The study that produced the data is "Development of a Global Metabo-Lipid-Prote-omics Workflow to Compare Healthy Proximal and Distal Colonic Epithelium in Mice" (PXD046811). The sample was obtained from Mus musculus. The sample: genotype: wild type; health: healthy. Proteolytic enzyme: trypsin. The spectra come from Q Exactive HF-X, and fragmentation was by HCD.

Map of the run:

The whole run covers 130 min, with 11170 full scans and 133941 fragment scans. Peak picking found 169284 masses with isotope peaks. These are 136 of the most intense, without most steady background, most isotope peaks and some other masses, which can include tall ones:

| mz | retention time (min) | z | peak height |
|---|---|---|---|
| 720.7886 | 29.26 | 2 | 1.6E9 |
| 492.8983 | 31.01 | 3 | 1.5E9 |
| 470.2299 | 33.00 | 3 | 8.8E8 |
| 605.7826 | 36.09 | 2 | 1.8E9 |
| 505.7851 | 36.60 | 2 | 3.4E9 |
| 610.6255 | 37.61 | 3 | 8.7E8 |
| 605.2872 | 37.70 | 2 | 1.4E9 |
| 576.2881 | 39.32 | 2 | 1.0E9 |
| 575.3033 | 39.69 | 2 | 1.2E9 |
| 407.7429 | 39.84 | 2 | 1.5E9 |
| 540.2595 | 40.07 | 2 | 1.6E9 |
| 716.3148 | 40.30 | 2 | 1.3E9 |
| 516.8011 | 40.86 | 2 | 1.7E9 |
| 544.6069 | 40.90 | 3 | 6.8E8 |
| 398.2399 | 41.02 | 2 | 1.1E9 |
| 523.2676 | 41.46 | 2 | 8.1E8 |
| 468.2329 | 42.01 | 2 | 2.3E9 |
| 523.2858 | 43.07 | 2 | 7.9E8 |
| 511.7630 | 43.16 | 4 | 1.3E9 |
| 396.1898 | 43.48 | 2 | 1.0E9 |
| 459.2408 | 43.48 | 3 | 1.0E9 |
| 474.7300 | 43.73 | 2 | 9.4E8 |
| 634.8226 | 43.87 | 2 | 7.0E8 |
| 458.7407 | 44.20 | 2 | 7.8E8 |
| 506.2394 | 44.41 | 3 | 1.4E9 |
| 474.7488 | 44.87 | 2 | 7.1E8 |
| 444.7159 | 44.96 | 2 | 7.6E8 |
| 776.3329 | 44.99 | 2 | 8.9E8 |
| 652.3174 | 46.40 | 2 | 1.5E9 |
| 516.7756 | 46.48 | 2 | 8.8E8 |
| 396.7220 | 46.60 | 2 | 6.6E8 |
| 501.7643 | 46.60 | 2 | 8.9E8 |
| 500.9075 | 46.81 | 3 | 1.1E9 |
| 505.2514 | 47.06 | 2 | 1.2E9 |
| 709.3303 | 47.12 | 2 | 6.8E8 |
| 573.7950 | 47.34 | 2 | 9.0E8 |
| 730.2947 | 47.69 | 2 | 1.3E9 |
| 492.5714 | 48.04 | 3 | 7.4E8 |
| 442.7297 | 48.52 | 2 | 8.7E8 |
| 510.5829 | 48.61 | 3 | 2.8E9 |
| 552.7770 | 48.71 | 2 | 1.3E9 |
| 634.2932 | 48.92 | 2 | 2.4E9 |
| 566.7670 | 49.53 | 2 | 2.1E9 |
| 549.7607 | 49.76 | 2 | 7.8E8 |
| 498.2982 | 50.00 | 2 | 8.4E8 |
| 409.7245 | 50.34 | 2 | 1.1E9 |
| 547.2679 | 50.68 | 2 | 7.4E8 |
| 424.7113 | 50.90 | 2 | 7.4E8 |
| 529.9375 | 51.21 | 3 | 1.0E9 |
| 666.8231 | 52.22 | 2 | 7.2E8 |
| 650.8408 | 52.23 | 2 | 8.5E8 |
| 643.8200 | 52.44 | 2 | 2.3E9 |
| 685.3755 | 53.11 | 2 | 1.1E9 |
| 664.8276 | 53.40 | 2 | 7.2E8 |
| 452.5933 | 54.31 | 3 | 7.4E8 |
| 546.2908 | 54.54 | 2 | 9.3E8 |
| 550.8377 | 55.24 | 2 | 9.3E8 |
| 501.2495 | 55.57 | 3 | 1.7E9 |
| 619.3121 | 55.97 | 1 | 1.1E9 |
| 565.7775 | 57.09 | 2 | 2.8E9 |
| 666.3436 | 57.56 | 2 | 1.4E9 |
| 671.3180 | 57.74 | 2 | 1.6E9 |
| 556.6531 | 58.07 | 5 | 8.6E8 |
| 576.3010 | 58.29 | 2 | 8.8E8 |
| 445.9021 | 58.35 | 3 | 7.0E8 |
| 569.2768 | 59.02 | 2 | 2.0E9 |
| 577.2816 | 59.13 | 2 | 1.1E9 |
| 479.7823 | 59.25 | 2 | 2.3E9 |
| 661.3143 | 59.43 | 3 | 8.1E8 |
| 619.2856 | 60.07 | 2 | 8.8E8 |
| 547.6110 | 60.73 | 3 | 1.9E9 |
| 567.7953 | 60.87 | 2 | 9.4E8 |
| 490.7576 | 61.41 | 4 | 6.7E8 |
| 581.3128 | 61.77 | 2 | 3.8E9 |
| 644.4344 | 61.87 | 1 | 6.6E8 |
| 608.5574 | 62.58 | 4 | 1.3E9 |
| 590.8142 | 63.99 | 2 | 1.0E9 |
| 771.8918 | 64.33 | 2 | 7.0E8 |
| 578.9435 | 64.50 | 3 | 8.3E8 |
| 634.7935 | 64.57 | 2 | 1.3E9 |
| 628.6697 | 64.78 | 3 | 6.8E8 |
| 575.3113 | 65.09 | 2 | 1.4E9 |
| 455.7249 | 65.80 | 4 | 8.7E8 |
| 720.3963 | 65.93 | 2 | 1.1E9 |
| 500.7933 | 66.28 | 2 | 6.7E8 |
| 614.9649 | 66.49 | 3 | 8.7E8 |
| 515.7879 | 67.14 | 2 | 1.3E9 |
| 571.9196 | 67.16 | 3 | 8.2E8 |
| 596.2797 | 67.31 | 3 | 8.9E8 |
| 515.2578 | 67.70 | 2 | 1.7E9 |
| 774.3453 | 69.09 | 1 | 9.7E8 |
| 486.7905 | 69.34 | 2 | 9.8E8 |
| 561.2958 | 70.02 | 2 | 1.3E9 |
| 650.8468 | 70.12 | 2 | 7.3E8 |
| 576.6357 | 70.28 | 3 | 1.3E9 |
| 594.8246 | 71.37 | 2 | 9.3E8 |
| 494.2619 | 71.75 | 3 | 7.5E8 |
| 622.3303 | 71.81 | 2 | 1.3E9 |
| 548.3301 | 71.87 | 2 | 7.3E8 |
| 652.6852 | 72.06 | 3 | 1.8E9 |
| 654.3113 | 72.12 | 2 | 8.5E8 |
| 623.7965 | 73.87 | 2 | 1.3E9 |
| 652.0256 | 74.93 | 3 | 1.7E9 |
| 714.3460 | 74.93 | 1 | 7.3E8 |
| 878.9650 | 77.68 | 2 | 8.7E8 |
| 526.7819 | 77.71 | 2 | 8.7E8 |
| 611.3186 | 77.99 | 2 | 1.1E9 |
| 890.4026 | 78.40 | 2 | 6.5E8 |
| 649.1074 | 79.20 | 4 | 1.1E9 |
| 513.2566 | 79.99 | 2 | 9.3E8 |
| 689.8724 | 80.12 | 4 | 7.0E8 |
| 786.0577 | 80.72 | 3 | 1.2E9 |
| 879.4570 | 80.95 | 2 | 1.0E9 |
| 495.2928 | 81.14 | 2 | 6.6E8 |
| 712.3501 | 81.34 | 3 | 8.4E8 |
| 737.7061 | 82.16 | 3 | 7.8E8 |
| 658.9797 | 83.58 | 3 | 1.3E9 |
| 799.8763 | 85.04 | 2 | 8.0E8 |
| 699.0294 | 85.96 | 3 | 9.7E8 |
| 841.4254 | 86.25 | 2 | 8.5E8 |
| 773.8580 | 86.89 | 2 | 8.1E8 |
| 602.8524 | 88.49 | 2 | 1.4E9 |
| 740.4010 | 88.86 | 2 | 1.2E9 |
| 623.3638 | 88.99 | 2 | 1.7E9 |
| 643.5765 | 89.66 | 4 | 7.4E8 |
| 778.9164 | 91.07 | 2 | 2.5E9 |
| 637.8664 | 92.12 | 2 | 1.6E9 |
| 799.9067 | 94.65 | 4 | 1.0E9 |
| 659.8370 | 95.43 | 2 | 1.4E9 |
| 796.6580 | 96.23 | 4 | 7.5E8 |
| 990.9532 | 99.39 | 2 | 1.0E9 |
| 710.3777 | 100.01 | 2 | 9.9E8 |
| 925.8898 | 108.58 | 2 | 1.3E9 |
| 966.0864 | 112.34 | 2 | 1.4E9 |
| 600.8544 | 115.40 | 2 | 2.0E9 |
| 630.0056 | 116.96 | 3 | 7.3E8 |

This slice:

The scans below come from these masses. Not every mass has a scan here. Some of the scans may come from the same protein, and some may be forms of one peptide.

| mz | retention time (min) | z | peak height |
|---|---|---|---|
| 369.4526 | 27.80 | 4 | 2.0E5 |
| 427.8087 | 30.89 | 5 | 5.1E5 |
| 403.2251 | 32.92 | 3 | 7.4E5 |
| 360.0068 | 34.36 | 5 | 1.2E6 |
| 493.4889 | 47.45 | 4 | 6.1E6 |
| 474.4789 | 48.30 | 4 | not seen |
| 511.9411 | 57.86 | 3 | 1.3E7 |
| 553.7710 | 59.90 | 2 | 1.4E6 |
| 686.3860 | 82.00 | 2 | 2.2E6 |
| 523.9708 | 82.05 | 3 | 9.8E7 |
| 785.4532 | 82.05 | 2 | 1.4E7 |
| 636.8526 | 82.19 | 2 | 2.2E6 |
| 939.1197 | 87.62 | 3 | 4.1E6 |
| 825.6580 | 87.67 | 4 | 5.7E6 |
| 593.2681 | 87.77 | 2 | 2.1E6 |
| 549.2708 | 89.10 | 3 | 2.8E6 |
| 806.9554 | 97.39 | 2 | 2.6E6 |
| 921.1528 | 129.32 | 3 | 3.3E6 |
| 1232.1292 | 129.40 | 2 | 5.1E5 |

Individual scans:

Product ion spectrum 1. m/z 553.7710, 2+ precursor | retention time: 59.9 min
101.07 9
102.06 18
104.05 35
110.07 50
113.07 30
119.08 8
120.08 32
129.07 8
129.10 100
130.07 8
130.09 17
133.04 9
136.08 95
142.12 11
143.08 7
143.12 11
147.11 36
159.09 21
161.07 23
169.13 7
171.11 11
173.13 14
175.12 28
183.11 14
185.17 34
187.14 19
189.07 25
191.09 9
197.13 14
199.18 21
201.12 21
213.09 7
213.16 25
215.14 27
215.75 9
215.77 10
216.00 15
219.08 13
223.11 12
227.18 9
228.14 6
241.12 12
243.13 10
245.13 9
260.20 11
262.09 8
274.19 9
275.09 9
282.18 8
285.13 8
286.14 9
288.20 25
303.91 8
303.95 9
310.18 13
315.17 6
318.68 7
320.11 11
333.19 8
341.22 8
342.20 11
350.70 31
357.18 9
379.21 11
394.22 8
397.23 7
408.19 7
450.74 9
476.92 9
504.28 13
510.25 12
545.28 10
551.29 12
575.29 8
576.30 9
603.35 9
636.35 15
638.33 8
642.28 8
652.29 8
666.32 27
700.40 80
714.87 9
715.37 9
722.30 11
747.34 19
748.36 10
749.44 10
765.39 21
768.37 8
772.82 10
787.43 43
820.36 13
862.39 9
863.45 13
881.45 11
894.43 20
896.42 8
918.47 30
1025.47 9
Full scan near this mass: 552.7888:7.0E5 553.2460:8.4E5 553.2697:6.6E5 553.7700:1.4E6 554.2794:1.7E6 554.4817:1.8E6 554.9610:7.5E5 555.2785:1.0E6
Best match: GMMSPVTEVR [0.99]
Protein: Proteasome adapter and scaffold protein ECM29 (Ecpas, Q6PDI5)
Fragment assignments: 700.40 is y6+ | 787.43 is y7+ | 104.05 is immonium M | 350.70 is y6++ | 918.47 is y8+ | 175.12 is y1+ | 189.07 is b2+ | 161.07 is a2+ | 102.06 is immonium E | 504.28 is y4+ | 320.11 is b3+ | 274.19 is y2+ | 603.35 is y5+ | 450.74 is y8-H2O++ | 394.22 is y7++

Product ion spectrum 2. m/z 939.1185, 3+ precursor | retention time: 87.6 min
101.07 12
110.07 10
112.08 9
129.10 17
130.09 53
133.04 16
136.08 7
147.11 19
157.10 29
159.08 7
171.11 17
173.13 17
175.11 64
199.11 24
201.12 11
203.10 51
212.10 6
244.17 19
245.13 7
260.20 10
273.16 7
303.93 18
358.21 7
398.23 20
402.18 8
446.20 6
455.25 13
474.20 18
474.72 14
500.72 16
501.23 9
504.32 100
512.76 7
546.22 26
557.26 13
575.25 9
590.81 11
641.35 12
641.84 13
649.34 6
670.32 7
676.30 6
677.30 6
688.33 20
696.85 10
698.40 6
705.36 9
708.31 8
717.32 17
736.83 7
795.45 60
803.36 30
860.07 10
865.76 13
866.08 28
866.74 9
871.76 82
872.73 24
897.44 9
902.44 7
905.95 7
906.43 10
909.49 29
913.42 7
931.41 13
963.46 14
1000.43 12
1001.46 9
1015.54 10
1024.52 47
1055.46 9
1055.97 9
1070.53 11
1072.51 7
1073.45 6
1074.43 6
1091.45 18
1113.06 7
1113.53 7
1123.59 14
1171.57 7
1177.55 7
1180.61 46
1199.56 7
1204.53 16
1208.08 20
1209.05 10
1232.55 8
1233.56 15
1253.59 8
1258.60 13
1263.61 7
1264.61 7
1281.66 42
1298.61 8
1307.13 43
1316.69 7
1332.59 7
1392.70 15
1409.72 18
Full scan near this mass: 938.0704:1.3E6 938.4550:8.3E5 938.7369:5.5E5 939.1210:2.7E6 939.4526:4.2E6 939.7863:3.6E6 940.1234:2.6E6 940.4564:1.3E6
Best match: TTPTGW[+31.9898]TLDQC[+57.0215]IQTGVDNPGHPFIK [0.85]; or none of these [0.15]
Protein: Creatine kinase U-type, mitochondrial (Ckmt1, P30275)
Fragment assignments: 504.32 is y4+ | 871.76 is y23+++ | 175.11 is a2+ | 795.45 is y7+ | 130.09 is y1-NH3+ | 203.10 is b2+ | 1024.52 is y9+ | 1180.61 is y11+ | 1307.13 is y23++ | 1281.66 is y12+ | 909.49 is y8+ | 157.10 is int(GV) | 199.11 is int(TP) | 688.33 is int(PTGW[+31.9898]TL) | 1208.08 is y21++ | 398.23 is y7++ | 147.11 is y1+ | 1409.72 is y13+ | 474.20 is int(PTGW[+31.9898]) | 171.11 is int(TP-CO) | 129.10 is y1-H2O+ | 133.04 is immonium C(cam) | 1392.70 is y13-NH3+ | 1123.59 is y10+ | 963.46 is y17++ | 455.25 is y8++ | 1258.60 is y22++ | 101.07 is immonium Q | 590.81 is y11++ | 1070.53 is y19++ | 260.20 is y2+ | 110.07 is immonium H | 696.85 is y13-NH3++ | 575.25 is int(PTGW[+31.9898]T) | 897.44 is y16-NH3++ | 705.36 is y13++ | 1298.61 is y23-NH3++ | 402.18 is int(QC[+57.0215]I) | 159.08 is int(TG) | 512.76 is y9++ | 245.13 is int(PF) | 905.95 is y16++ | 358.21 is int(PFI) | 1199.56 is y21-NH3++ | 698.40 is y6+ | 212.10 is int(NP)

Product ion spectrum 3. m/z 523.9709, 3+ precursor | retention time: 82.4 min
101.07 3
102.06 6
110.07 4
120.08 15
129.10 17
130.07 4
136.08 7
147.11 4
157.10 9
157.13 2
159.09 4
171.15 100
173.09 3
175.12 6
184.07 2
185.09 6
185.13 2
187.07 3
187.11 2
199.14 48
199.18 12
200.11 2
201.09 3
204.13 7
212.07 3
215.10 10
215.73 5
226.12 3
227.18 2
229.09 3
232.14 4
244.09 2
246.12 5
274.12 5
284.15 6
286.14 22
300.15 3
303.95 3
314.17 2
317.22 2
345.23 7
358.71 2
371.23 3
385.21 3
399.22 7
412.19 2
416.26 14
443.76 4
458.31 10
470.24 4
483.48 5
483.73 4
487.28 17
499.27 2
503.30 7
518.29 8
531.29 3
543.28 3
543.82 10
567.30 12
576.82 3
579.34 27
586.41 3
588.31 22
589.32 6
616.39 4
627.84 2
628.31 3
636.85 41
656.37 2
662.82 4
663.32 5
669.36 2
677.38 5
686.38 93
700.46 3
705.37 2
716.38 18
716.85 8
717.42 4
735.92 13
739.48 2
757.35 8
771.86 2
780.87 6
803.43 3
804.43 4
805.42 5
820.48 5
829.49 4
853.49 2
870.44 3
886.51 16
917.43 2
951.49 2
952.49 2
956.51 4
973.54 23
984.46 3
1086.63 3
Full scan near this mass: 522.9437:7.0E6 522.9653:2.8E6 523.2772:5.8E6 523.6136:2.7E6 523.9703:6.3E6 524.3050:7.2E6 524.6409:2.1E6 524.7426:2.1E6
Best match: VVVDALSGLKGDLAGR [0.98]
Protein: Creatine kinase U-type, mitochondrial (Ckmt1, P30275)
Fragment assignments: 171.15 is a2+ | 686.38 is y14++ | 199.14 is b2+ | 636.85 is y13++ | 579.34 is y12++ | 973.54 is y10+ | 286.14 is int(VDA) | 588.31 is y6+ | 487.28 is y10++ | 886.51 is y9+ | 416.26 is y4+ | 735.92 is y15++ | 215.10 is int(VD) | 543.82 is y11++ | 175.12 is y1+ | 677.38 is y14-H2O++ | 829.49 is y8+ | 443.76 is y9++ | 232.14 is y2+ | 300.15 is int(DAL) | 371.23 is int(LSGL) | 385.21 is int(VVDA) | 187.07 is int(DA) | 531.29 is y5+ | 1086.63 is y11+ | 358.71 is y7++ | 314.17 is int(VVD) | 627.84 is y13-H2O++ | 187.11 is int(VD-CO) | 157.13 is int(AL-CO) | 185.13 is int(AL)

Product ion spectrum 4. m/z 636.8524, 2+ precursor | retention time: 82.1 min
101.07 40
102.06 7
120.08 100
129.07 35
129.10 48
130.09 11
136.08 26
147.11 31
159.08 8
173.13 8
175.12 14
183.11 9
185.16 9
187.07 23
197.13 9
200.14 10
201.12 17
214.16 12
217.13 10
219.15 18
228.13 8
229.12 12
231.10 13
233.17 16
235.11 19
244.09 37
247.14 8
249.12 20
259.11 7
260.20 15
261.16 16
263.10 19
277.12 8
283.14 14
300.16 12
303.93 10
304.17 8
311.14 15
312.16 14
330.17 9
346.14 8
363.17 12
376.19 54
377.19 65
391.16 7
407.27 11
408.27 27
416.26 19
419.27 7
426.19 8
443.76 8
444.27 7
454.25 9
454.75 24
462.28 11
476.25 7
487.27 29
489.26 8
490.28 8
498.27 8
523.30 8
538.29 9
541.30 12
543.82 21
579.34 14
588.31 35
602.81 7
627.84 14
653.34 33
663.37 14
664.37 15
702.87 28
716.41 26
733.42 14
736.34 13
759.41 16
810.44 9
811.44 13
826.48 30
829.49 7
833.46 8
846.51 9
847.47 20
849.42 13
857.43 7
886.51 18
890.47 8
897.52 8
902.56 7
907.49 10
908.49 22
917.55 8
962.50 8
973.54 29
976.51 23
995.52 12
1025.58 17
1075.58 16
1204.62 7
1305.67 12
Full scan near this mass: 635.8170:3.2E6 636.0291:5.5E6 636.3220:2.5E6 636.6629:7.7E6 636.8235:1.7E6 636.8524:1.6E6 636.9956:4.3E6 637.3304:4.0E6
Compared with scan 3, this peptide measures about 297.20 Da lighter. The peaks in common include that scan's y6+, y8+, y9+, y9++, y10+, y10++, y11++ and y12++.
Best match: DALSGLKGDLAGR [0.99]
Protein: Creatine kinase U-type, mitochondrial (Ckmt1, P30275)
Fragment assignments: 588.31 is y6+ | 487.27 is y10++ | 973.54 is y10+ | 716.41 is y7+ | 187.07 is b2+ | 543.82 is y11++ | 416.26 is y4+ | 886.51 is y9+ | 579.34 is y12++ | 627.84 is precursor-H2O++ | 175.12 is y1+ | 300.16 is b3+ | 159.08 is a2+ | 443.76 is y9++ | 829.49 is y8+ | 857.43 is b9+

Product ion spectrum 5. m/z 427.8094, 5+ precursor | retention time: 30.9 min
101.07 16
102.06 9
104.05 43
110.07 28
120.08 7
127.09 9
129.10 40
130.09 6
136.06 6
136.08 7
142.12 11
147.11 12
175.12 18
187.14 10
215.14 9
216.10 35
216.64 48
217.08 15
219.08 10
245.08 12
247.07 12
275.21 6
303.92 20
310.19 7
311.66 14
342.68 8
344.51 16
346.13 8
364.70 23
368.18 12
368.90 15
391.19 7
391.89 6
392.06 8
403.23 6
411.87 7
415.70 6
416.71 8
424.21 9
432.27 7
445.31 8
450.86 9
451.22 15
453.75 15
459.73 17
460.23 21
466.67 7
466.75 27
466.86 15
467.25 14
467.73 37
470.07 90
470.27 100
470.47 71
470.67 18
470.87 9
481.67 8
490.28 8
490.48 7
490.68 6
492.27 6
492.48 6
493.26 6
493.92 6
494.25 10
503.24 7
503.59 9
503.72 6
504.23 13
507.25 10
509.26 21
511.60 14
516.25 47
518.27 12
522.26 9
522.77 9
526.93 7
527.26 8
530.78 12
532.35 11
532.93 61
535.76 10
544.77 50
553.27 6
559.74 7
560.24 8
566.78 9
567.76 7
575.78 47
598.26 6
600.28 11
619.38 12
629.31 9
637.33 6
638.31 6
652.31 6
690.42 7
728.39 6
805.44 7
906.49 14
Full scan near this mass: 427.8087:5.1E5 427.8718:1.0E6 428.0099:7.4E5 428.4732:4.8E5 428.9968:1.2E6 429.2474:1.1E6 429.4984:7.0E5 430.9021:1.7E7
Best match: KEWHGPPSQGPSYHDTRR [0.99]
Protein: SAFB-like transcription modulator (Sltm, Q8CH25)
Fragment assignments: 544.77 is y9++ | 216.64 is y3++ | 516.25 is y8++ | 467.73 is y7++ | 110.07 is immonium H | 460.23 is b8++ | 175.12 is y1+ | 344.51 is y8+++ | 101.07 is immonium Q | 451.22 is b8-H2O++ | 368.18 is b6++ | 600.28 is y10-NH3++ | 535.76 is y9-H2O++ | 507.25 is y8-H2O++ | 102.06 is immonium E | 424.21 is y6++ | 342.68 is y5++ | 416.71 is b7++ | 136.08 is immonium Y | 432.27 is y3+ | 415.70 is y6-NH3++ | 638.31 is b5+ | 652.31 is y11++

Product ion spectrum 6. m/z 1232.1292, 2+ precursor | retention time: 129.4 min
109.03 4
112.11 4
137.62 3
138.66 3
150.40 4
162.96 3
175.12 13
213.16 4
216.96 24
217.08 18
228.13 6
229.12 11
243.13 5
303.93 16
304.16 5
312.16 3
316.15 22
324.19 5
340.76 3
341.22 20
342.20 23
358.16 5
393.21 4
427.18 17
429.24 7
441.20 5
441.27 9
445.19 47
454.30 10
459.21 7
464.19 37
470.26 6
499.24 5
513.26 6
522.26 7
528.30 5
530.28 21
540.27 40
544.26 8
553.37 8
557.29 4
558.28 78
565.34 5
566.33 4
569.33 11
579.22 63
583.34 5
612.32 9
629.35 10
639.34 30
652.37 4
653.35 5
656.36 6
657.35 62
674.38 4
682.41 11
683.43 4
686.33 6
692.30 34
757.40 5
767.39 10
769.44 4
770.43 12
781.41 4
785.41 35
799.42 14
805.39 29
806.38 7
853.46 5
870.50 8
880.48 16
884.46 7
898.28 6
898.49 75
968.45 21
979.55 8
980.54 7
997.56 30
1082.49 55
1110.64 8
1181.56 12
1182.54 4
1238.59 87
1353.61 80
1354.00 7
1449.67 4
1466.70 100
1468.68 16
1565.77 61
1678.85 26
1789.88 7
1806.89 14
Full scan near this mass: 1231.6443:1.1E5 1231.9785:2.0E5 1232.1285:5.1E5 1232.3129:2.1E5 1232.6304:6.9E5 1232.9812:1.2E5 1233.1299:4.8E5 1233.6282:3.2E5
Best match: SEVELVQLVIDGVNYLIDC[+57.0215]ER [0.99]
Protein: Creatine kinase U-type, mitochondrial (Ckmt1, P30275)
Fragment assignments: 1466.70 is y12+ | 1238.59 is y10+ | 1353.61 is y11+ | 558.28 is b5+ | 898.49 is b8+ | 579.22 is y4+ | 657.35 is b6+ | 1565.77 is y13+ | 1082.49 is y8+ | 445.19 is b4+ | 540.27 is b5-H2O+ | 464.19 is y3+ | 785.41 is b7+ | 692.30 is y5+ | 997.56 is b9+ | 639.34 is b6-H2O+ | 805.39 is y6+ | 1678.85 is y14+ | 342.20 is int(VEL) | 316.15 is b3+ | 530.28 is a5+ | 968.45 is y7+ | 341.22 is int(LVQ) | 217.08 is b2+ | 427.18 is b4-H2O+ | 880.48 is b8-H2O+ | 1806.89 is y15+ | 175.12 is y1+ | 1181.56 is y9+ | 229.12 is int(EV) | 454.30 is int(LVQL) | 767.39 is b7-H2O+ | 629.35 is a6+ | 441.27 is int(VELV) | 870.50 is a8+ | 979.55 is b9-H2O+ | 1110.64 is b10+ | 1789.88 is y15-NH3+ | 470.26 is int(ELVQ) | 228.13 is int(VQ) | 243.13 is int(EL) | 358.16 is int(EVE) | 324.19 is int(VEL-H2O) | 304.16 is y2+ | 1449.67 is y12-NH3+ | 213.16 is int(LV)

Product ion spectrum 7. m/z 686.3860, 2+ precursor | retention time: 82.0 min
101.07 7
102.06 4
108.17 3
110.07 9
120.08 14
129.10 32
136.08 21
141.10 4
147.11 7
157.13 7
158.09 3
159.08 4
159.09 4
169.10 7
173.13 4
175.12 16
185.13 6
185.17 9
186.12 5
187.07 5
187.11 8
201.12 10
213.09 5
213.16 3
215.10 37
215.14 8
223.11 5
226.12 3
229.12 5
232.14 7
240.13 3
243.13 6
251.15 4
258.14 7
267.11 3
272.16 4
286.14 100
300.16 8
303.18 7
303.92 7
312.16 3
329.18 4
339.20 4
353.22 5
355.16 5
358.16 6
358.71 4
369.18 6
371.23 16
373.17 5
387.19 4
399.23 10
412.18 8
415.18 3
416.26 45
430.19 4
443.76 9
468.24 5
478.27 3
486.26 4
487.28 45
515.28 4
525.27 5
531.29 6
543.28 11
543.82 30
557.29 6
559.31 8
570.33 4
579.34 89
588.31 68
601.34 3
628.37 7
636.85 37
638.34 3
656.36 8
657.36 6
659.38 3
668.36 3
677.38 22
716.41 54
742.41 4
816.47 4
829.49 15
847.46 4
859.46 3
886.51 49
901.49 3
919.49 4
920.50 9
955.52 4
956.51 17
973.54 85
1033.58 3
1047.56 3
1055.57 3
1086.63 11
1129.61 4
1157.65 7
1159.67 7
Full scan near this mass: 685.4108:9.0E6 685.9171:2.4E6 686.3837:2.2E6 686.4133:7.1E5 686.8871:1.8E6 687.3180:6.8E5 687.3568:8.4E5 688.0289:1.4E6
Compared with scan 4, this peptide measures about 99.07 Da heavier. Shared peaks include scan 4's y7+, y8+, y9+, y9++, y10+, y10++, y11++ and y12++. Shifted by that mass: scan 4's b2+ to 286.14 (b3+ here), b3+ to 399.23 (b4+ here), b9+ to 956.51 (b10+ here).
Best match: VDALSGLKGDLAGR [0.99]
Protein: Creatine kinase U-type, mitochondrial (Ckmt1, P30275)
Fragment assignments: 286.14 is b3+ | 579.34 is y12++ | 973.54 is y10+ | 588.31 is y6+ | 716.41 is y7+ | 886.51 is y9+ | 416.26 is y4+ | 487.28 is y10++ | 215.10 is b2+ | 636.85 is y13++ | 543.82 is y11++ | 677.38 is precursor-H2O++ | 956.51 is b10+ | 175.12 is y1+ | 371.23 is a4+ | 829.49 is y8+ | 543.28 is b6+ | 1086.63 is y11+ | 201.12 is int(LS) | 399.23 is b4+ | 443.76 is y9++ | 300.16 is int(DAL) | 656.36 is b7+ | 187.11 is a2+ | 258.14 is a3+ | 232.14 is y2+ | 628.37 is a7+ | 157.13 is int(AL-CO) | 303.18 is y3+ | 185.13 is int(AL) | 531.29 is y5+ | 187.07 is int(DA) | 229.12 is int(DL) | 186.12 is int(KG) | 525.27 is b6-H2O+ | 468.24 is b5-H2O+ | 329.18 is int(ALSG) | 955.52 is y10-H2O+ | 387.19 is int(DALS) | 358.71 is y7++ | 486.26 is b5+ | 515.28 is a6+ | 159.08 is int(DA-CO) | 570.33 is y12-H2O++ | 173.13 is int(LS-CO) | 158.09 is y1-NH3+ | 478.27 is y10-H2O++

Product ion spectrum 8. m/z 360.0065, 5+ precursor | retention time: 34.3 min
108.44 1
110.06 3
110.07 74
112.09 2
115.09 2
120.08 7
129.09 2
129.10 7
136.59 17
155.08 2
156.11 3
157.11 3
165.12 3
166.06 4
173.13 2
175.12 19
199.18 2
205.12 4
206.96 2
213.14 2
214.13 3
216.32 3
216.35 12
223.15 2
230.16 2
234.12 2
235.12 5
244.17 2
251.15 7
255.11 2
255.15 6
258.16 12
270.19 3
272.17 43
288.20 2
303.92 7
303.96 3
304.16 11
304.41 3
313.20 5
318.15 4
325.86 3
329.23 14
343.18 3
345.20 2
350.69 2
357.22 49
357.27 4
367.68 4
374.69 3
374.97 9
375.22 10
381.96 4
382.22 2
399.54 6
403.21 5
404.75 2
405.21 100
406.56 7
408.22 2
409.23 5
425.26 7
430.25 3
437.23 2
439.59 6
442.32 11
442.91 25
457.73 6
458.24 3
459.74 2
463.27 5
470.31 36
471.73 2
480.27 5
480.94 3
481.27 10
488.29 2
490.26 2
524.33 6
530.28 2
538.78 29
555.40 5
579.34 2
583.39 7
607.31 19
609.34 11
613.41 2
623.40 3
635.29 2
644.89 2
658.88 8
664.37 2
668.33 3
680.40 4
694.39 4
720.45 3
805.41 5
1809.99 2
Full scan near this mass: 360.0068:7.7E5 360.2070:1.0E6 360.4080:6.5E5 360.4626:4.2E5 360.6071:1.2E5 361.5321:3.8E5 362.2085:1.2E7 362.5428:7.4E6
Best match: RTVILHDRPEVAHPR [0.99]
Protein: SAFB-like transcription modulator (Sltm, Q8CH25)
Fragment assignments: 405.21 is y10+++ | 110.07 is immonium H | 357.22 is b3+ | 272.17 is y2+ | 470.31 is b4+ | 538.78 is y9++ | 442.91 is y11+++ | 607.31 is y10++ | 175.12 is y1+ | 136.59 is y2++ | 329.23 is a3+ | 258.16 is b2+ | 442.32 is a4+ | 609.34 is b10++ | 481.27 is y8++ | 658.88 is b11++ | 583.39 is b5+ | 406.56 is b10+++ | 251.15 is int(LH) | 255.15 is y2-NH3+ | 439.59 is b11+++ | 480.27 is y4+ | 463.27 is b12+++ | 409.23 is y3+ | 235.12 is int(HP) | 555.40 is a5+ | 694.39 is b12++ | 205.12 is y3++ | 157.11 is y1-H2O+ | 720.45 is b6+ | 223.15 is int(LH-CO) | 112.09 is immonium R-NH3 | 579.34 is y5+ | 530.28 is y9-NH3++ | 230.16 is a2+

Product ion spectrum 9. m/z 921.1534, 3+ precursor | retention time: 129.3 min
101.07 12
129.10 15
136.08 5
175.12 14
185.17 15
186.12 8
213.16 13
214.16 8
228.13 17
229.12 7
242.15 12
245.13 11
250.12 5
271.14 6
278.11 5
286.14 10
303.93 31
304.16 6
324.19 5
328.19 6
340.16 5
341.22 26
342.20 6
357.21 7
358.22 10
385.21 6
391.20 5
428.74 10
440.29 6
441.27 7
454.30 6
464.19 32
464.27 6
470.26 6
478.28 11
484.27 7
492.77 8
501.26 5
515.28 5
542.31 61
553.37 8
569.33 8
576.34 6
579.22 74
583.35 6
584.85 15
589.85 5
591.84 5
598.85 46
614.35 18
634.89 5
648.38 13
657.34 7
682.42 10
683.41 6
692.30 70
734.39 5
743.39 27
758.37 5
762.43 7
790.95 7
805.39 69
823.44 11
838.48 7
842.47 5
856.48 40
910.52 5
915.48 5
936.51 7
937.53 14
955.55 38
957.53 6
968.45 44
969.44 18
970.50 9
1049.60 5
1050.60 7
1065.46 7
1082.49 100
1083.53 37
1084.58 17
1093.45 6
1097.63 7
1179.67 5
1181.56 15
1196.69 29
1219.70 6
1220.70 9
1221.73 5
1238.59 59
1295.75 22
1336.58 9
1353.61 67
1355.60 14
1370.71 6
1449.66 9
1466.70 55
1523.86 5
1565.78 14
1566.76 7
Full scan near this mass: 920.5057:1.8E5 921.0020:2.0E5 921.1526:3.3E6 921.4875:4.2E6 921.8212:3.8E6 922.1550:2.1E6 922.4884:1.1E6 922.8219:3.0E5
Compared with scan 6, this peptide measures about 298.19 Da heavier. Recurring here: that scan's y5+, y6+, y7+, y8+, y9+, y10+, y11+ and y12+. Moved by the same mass: that scan's b2+ to 515.28 (b5+ here), b3+ to 614.35 (b6+ here), b4+ to 743.39 (b7+ here), b5+ to 856.48 (b8+ here), b6+ to 955.55 (b9+ here).
Best match: LGKSEVELVQLVIDGVNYLIDC[+57.0215]ER [0.99]
Protein: Creatine kinase U-type, mitochondrial (Ckmt1, P30275)
Fragment assignments: 1082.49 is y8+ | 579.22 is y4+ | 692.30 is y5+ | 805.39 is y6+ | 1353.61 is y11+ | 542.31 is b10++ | 1238.59 is y10+ | 1466.70 is y12+ | 598.85 is b11++ | 968.45 is y7+ | 856.48 is b8+ | 955.55 is b9+ | 464.19 is y3+ | 1196.69 is b11+ | 743.39 is b7+ | 341.22 is int(LVQ) | 1295.75 is b12+ | 614.35 is b6+ | 228.13 is int(VQ) | 185.17 is int(LV-CO) | 1181.56 is y9+ | 175.12 is y1+ | 648.38 is b12++ | 213.16 is int(LV) | 242.15 is int(QL) | 101.07 is immonium Q | 478.28 is b9++ | 286.14 is int(IDG) | 428.74 is b8++ | 1336.58 is y11-NH3+ | 1449.66 is y12-NH3+ | 214.16 is int(QL-CO) | 186.12 is int(GK) | 790.95 is b15++ | 441.27 is int(VELV) | 1065.46 is y8-NH3+ | 229.12 is int(EV) | 454.30 is int(LVQL) | 304.16 is y2+ | 328.19 is int(VID) | 385.21 is int(VIDG) | 470.26 is int(ELVQ) | 440.29 is int(VQLV) | 342.20 is int(VEL) | 271.14 is int(GVN) | 136.08 is immonium Y | 1523.86 is b14+ | 278.11 is int(NY) | 250.12 is int(NY-CO) | 391.20 is int(NYL) | 324.19 is int(VEL-H2O) | 589.85 is b11-H2O++ | 915.48 is precursor-NH3+++ | 515.28 is b5+

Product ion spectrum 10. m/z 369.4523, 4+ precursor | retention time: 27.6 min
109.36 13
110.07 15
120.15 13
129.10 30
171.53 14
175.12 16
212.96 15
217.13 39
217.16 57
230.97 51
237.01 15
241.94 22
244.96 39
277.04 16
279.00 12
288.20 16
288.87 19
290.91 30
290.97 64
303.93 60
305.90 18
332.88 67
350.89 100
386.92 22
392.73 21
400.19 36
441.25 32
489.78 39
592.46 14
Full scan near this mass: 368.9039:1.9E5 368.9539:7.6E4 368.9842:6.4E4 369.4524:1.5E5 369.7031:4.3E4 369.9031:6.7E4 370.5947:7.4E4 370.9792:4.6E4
Best match: RNEPPPPRNELR [0.99]
Protein: SAFB-like transcription modulator (Sltm, Q8CH25)
Fragment assignments: 489.78 is y8++ | 400.19 is b3+ | 441.25 is y7++ | 392.73 is y6++ | 175.12 is y1+ | 288.20 is y2+

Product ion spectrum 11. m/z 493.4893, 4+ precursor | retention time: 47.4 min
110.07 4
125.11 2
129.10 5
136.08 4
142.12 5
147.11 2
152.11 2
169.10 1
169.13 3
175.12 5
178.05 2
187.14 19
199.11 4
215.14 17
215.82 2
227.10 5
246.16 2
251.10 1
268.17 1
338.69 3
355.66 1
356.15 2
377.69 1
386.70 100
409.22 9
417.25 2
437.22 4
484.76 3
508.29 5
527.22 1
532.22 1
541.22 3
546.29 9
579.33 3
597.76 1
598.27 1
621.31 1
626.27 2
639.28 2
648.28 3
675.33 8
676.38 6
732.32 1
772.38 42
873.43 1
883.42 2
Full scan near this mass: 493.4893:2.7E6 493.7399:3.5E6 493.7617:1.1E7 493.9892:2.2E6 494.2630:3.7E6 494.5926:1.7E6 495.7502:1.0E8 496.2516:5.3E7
Best match: KHN[+0.9840]NC[+57.0215]MASHLTPAVYAR [0.50]; or KHNN[+0.9840]C[+57.0215]MASHLTPAVYAR [0.45]
Protein: Creatine kinase U-type, mitochondrial (Ckmt1, P30275)
Fragment assignments (best match): 409.22 is y3+ | 676.38 is y6+ | 175.12 is y1+ | 508.29 is y4+ | 110.07 is immonium H | 136.08 is immonium Y | 541.22 is b9++ | 338.69 is y6++ | 579.33 is y5+ | 648.28 is b11++ | 246.16 is y2+ | 639.28 is b11-H2O++ | 598.27 is b10++ isotope | 597.76 is b10++ | 532.22 is b9-H2O++

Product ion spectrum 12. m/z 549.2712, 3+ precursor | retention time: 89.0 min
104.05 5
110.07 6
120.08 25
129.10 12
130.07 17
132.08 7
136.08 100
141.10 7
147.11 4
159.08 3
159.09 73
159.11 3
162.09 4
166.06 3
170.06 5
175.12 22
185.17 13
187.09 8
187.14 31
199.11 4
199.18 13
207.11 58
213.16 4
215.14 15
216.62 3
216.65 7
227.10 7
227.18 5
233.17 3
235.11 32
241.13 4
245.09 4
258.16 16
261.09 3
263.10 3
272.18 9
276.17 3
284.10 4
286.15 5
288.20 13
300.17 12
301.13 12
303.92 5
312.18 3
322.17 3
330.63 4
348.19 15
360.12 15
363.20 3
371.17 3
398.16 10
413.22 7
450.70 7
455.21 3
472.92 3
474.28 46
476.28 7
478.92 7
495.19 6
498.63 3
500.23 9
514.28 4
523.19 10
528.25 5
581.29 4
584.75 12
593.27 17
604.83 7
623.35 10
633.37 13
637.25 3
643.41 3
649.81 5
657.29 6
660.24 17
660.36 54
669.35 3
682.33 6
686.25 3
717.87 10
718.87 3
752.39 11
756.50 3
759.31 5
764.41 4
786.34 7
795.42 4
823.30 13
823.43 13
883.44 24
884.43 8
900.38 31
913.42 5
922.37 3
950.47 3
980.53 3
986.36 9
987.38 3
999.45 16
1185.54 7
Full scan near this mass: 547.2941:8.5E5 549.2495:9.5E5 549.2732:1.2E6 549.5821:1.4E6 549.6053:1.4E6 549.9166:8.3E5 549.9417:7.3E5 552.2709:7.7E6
Best match: SFLIWVNEEDHTR [0.99]
Protein: Creatine kinase U-type, mitochondrial (Ckmt1, P30275)
Fragment assignments: 159.09 is immonium W | 207.11 is y3++ | 235.11 is b2+ | 900.38 is y7+ | 120.08 is immonium F | 175.12 is y1+ | 593.27 is y9++ | 999.45 is y8+ | 348.19 is b3+ | 584.75 is y9-NH3++ | 500.23 is y8++ | 786.34 is y6+ | 450.70 is y7++ | 413.22 is y3+ | 1185.54 is y9+ | 657.29 is y5+ | 110.07 is immonium H | 649.81 is y10++ | 528.25 is y4+ | 276.17 is y2+
Probably mixed in: YHPM[+15.9949]DYYWWLR/3 at m/z 549.25, with 288.20 is y2+ | 301.13 is b2+ | 474.28 is y3+ | 660.24 is b5+ | 660.36 is y4+ | 823.30 is b6+ | 823.43 is y5+

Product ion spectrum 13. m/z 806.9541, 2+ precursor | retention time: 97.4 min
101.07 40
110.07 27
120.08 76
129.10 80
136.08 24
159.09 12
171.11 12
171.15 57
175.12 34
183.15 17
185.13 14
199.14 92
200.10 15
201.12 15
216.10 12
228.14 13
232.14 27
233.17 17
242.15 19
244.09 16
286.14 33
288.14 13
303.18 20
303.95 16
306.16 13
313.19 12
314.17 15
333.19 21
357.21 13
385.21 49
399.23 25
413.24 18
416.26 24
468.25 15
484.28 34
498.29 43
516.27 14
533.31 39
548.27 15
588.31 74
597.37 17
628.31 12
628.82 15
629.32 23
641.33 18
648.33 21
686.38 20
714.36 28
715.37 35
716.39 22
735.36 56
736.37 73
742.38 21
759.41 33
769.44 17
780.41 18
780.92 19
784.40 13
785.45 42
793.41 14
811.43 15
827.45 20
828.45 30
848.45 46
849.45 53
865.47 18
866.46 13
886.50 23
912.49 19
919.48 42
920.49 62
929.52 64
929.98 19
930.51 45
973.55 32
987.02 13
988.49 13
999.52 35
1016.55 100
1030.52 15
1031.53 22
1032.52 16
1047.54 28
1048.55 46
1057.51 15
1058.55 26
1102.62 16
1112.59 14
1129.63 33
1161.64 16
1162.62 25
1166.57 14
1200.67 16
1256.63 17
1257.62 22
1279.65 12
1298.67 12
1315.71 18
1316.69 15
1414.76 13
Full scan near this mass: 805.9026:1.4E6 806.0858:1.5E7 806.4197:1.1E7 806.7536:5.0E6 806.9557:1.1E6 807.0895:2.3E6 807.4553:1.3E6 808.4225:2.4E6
Relative to scan 3, this peptide measures about 43.00 Da heavier. The peaks in common include that scan's b2+, y1+, y2+, y4+ and y6+. Moved by the same mass: scan 3's y9+ to 929.52, y10+ to 1016.55, y11+ to 1129.63.
Best match: VVVDALSGLK[+43.0058]GDLAGR [0.90]
Protein: Creatine kinase U-type, mitochondrial (Ckmt1, P30275)
Fragment assignments: 1016.55 is y10+ | 199.14 is b2+ | 588.31 is y6+ | 929.52 is y9+ | 171.15 is a2+ | 385.21 is int(VVDA) | 533.31 is b11-NH3++ | 999.52 is y10-NH3+ | 175.12 is y1+ | 484.28 is b5+ | 759.41 is y7+ | 286.14 is int(VDA) | 1129.63 is y11+ | 232.14 is y2+ | 399.23 is int(VDAL) | 416.26 is y4+ | 742.38 is y7-NH3+ | 303.18 is y3+ | 912.49 is y9-NH3+ | 242.15 is int(LAG) | 413.24 is b4+ | 1315.71 is y13+ | 1200.67 is y12+ | 314.17 is int(VVD) | 1414.76 is y14+ | 1298.67 is y13-NH3+

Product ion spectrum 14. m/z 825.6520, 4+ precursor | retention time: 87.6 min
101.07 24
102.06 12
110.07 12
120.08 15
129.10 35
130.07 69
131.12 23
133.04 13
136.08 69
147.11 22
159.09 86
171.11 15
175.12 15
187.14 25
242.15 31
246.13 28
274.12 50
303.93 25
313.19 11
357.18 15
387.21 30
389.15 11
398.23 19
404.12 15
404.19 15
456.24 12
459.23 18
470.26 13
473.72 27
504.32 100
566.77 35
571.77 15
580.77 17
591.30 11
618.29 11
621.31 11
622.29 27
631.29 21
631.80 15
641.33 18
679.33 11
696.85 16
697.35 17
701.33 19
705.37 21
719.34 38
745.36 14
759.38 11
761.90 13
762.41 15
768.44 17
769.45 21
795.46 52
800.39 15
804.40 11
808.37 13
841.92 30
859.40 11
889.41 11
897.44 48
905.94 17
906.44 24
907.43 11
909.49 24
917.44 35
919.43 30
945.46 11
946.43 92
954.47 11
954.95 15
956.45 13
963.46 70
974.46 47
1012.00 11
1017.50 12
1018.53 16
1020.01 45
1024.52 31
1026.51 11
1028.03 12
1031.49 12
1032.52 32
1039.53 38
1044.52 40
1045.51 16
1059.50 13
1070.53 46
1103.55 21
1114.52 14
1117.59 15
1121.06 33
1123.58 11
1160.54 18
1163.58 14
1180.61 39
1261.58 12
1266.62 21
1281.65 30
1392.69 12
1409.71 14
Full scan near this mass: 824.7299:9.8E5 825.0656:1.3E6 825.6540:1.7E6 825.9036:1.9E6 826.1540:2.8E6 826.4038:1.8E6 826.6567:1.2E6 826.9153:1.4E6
Relative to scan 2, the neutral mass is about 484.25 Da heavier. Recurring here: scan 2's y10+, y11+, y12+, y13+, y13++, y16++, y17++ and y19++.
Best match: LC[+57.0215]DKTTPTGWTLDQC[+57.0215]IQTGVDNPGHPFIK [0.99]
Protein: Creatine kinase U-type, mitochondrial (Ckmt1, P30275)
Fragment assignments: 504.32 is y4+ | 159.09 is immonium W | 963.46 is y17++ | 795.46 is y7+ | 274.12 is b2+ | 897.44 is y16-NH3++ | 974.46 is b9+ | 1070.53 is y19++ | 1020.01 is y18++ | 1180.61 is y11+ | 719.34 is b6+ | 129.10 is y1-H2O+ | 917.44 is b8+ | 1024.52 is y9+ | 242.15 is int(IQ) | 841.92 is y15++ | 1281.65 is y12+ | 246.13 is a2+ | 622.29 is b11-H2O++ | 909.49 is y8+ | 906.44 is y16++ isotope | 101.07 is immonium Q | 147.11 is y1+ | 631.29 is b11++ | 705.37 is y13++ | 398.23 is y7++ | 701.33 is b6-H2O+ | 641.33 is y12++ | 1160.54 is b10+ | 459.23 is b8++ | 697.35 is y13-NH3++ isotope | 580.77 is b10++ | 905.94 is y16++ | 696.85 is y13-NH3++ | 120.08 is immonium F | 357.18 is int(LDQ) | 404.12 is int(DQC[+57.0215]) | 762.41 is y14++ isotope | 954.95 is y17-NH3++ | 800.39 is b14-H2O++ | 571.77 is b10-H2O++ | 1409.71 is y13+ | 745.36 is b13++ | 1163.58 is y20++ | 761.90 is y14++ | 133.04 is immonium C(cam) | 956.45 is b9-H2O+ | 1261.58 is b11+ | 110.07 is immonium H | 1392.69 is y13-NH3+ | 389.15 is b3+ | 618.29 is b5+ | 679.33 is b12-NH3++ | 889.41 is b15++ | 1123.58 is y10+ | 954.47 is y17-H2O++

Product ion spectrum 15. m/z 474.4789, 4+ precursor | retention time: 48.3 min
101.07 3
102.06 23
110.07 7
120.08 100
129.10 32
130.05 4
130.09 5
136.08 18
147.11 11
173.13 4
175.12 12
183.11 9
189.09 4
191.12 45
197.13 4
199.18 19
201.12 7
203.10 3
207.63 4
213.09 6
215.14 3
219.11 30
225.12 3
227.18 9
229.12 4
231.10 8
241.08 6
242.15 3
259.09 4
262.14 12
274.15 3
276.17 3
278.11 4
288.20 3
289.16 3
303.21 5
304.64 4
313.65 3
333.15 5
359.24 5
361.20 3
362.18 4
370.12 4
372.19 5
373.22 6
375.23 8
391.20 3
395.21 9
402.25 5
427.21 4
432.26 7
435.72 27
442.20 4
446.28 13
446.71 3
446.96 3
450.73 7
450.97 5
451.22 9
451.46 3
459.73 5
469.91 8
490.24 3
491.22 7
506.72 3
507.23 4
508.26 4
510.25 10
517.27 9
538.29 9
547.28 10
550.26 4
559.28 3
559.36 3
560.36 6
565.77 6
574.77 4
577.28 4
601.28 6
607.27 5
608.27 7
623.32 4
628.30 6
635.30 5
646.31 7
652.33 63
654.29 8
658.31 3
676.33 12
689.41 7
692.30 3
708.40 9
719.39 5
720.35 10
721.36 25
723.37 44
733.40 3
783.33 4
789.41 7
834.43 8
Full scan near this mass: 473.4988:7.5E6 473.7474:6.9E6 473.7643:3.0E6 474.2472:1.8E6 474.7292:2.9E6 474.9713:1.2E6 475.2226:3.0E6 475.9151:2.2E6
Best match: TTQEFVEAEAIEDREK [0.90]
Protein: SAFB-like transcription modulator (Sltm, Q8CH25)
Fragment assignments: 120.08 is immonium F | 129.10 is y1-H2O+ | 102.06 is immonium E | 676.33 is y5+ | 147.11 is y1+ | 547.28 is y4+ | 395.21 is y6++ | 432.26 is y3+ | 789.41 is y6+ | 130.09 is y1-NH3+ | 607.27 is b5+ | 207.63 is y3-H2O++ | 274.15 is y4++ | 203.10 is b2+ | 658.31 is y5-H2O+ | 101.07 is immonium Q

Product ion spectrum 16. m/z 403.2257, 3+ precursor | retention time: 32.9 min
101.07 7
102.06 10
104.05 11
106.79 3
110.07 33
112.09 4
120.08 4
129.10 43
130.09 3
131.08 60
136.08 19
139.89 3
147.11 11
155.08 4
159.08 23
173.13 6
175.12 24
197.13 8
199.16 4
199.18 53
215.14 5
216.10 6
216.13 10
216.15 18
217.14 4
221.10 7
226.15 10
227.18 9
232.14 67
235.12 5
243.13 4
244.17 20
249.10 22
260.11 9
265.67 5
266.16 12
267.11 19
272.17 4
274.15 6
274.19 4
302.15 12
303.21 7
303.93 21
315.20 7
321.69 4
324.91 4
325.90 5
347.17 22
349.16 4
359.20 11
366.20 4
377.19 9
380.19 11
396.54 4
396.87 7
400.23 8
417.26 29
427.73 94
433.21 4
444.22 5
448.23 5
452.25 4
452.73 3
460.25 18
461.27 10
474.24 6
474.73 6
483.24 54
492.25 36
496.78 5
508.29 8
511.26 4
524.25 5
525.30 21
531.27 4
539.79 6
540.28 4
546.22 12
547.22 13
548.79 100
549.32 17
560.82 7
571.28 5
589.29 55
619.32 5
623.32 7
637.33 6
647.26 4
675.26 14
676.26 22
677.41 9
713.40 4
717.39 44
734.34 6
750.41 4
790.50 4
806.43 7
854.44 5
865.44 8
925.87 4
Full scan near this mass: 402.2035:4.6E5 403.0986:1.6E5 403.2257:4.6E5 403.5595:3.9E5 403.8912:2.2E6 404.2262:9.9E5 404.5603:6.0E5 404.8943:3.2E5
Best match: SAGAMLKPHAPK [0.99]
Protein: Proteasome adapter and scaffold protein ECM29 (Ecpas, Q6PDI5)
Fragment assignments: 131.08 is a2+ | 129.10 is y1-H2O+ | 110.07 is immonium H | 159.08 is b2+ | 525.30 is y10++ | 244.17 is y2+ | 549.32 is y5+ | 104.05 is immonium M | 147.11 is y1+ | 226.15 is y2-H2O+ | 461.27 is y8++ | 677.41 is y6+ | 560.82 is y11++ | 315.20 is y3+ | 474.24 is b10-NH3++ | 216.10 is b3+ | 496.78 is y9++ | 790.50 is y7+ | 531.27 is b6+ | 130.09 is y1-NH3+
Probably mixed in: LLEHKEIDGR/3 at m/z 403.89, with 175.12 is y1+ | 227.18 is b2+ | 232.14 is y2+ | 347.17 is y3+ | 460.25 is y4+ | 589.29 is y5+ | 717.39 is y6+ | 750.41 is b6+ | 854.44 is y7+

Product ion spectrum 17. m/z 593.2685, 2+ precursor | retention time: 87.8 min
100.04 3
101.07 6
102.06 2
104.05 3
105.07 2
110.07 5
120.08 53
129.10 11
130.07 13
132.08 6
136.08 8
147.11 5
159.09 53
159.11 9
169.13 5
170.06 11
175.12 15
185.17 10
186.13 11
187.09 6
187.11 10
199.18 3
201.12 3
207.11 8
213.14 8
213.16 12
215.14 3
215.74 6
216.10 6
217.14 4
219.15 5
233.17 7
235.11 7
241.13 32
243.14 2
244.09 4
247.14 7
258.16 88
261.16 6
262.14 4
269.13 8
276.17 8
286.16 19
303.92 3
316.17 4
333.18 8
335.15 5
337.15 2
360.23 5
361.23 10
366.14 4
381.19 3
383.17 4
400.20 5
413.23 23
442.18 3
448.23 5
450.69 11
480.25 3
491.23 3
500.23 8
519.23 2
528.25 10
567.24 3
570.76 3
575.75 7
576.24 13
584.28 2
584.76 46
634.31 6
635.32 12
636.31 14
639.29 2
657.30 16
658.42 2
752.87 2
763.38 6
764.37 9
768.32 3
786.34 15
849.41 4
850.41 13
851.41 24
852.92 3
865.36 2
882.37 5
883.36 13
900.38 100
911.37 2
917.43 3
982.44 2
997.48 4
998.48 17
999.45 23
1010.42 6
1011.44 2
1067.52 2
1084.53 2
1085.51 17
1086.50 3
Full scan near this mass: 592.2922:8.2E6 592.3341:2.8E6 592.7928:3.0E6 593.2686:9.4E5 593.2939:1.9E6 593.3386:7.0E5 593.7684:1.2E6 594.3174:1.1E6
Relative to scan 12, the neutral mass is about 460.27 Da lighter. Shared peaks include that scan's y3+, y4+, y5+, y6+, y7+, y7++, y8+ and y8++.
Best match: WVNEEDHTR [0.99]
Protein: Creatine kinase U-type, mitochondrial (Ckmt1, P30275)
Fragment assignments: 900.38 is y7+ | 258.16 is a2+ | 159.09 is immonium W | 584.76 is precursor-NH3++ | 413.23 is y3+ | 999.45 is y8+ | 286.16 is b2+ | 657.30 is y5+ | 786.34 is y6+ | 175.12 is y1+ | 883.36 is y7-NH3+ | 450.69 is y7++ | 528.25 is y4+ | 276.17 is y2+ | 500.23 is y8++ | 216.10 is int(NE-CO) | 882.37 is y7-H2O+ | 110.07 is immonium H | 400.20 is b3+ | 383.17 is b3-NH3+ | 244.09 is int(NE) | 442.18 is y7-NH3++ | 102.06 is immonium E

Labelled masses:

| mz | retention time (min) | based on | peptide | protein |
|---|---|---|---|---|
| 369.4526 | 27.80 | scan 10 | RNEPPPPRNELR | Sltm |
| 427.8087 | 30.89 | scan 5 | KEWHGPPSQGPSYHDTRR | Sltm |
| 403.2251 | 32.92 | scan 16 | SAGAMLKPHAPK | Ecpas |
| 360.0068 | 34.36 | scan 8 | RTVILHDRPEVAHPR | Sltm |
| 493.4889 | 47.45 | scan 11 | KHN[+0.9840]NC[+57.0215]MASHLTPAVYAR (site uncertain) | Ckmt1 |
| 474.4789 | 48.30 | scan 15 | TTQEFVEAEAIEDREK | Sltm |
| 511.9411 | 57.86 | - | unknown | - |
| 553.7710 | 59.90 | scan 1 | GMMSPVTEVR | Ecpas |
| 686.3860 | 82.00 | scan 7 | VDALSGLKGDLAGR | Ckmt1 |
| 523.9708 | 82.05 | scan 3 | VVVDALSGLKGDLAGR | Ckmt1 |
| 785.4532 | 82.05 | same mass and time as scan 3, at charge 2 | VVVDALSGLKGDLAGR | Ckmt1 |
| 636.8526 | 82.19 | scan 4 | DALSGLKGDLAGR | Ckmt1 |
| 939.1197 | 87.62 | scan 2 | TTPTGW[+31.9898]TLDQC[+57.0215]IQTGVDNPGHPFIK | Ckmt1 |
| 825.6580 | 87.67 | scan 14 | LC[+57.0215]DKTTPTGWTLDQC[+57.0215]IQTGVDNPGHPFIK | Ckmt1 |
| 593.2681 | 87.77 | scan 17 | WVNEEDHTR | Ckmt1 |
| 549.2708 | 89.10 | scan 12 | SFLIWVNEEDHTR | Ckmt1 |
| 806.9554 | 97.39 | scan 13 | VVVDALSGLK[+43.0058]GDLAGR | Ckmt1 |
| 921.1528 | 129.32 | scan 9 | LGKSEVELVQLVIDGVNYLIDC[+57.0215]ER | Ckmt1 |
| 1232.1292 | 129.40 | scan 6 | SEVELVQLVIDGVNYLIDC[+57.0215]ER | Ckmt1 |

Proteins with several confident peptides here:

- Scans 1 and 16: 2 peptides of Proteasome adapter and scaffold protein ECM29 (Ecpas, Q6PDI5). These scans cover residues 1257-1266 and 1279-1290 of its 1840 residues.
- Scans 2, 3, 4, 6, 7, 9, 11, 12, 13, 14 and 17: 10 peptides of Creatine kinase U-type, mitochondrial (Ckmt1, P30275). These scans cover residues 59-104, 191-206, 258-270 and 376-399 of its 418 residues.
- Scans 5, 8, 10 and 15: 4 peptides of SAFB-like transcription modulator (Sltm, Q8CH25). These scans cover residues 150-165, 825-836, 851-865 and 963-980 of its 1031 residues.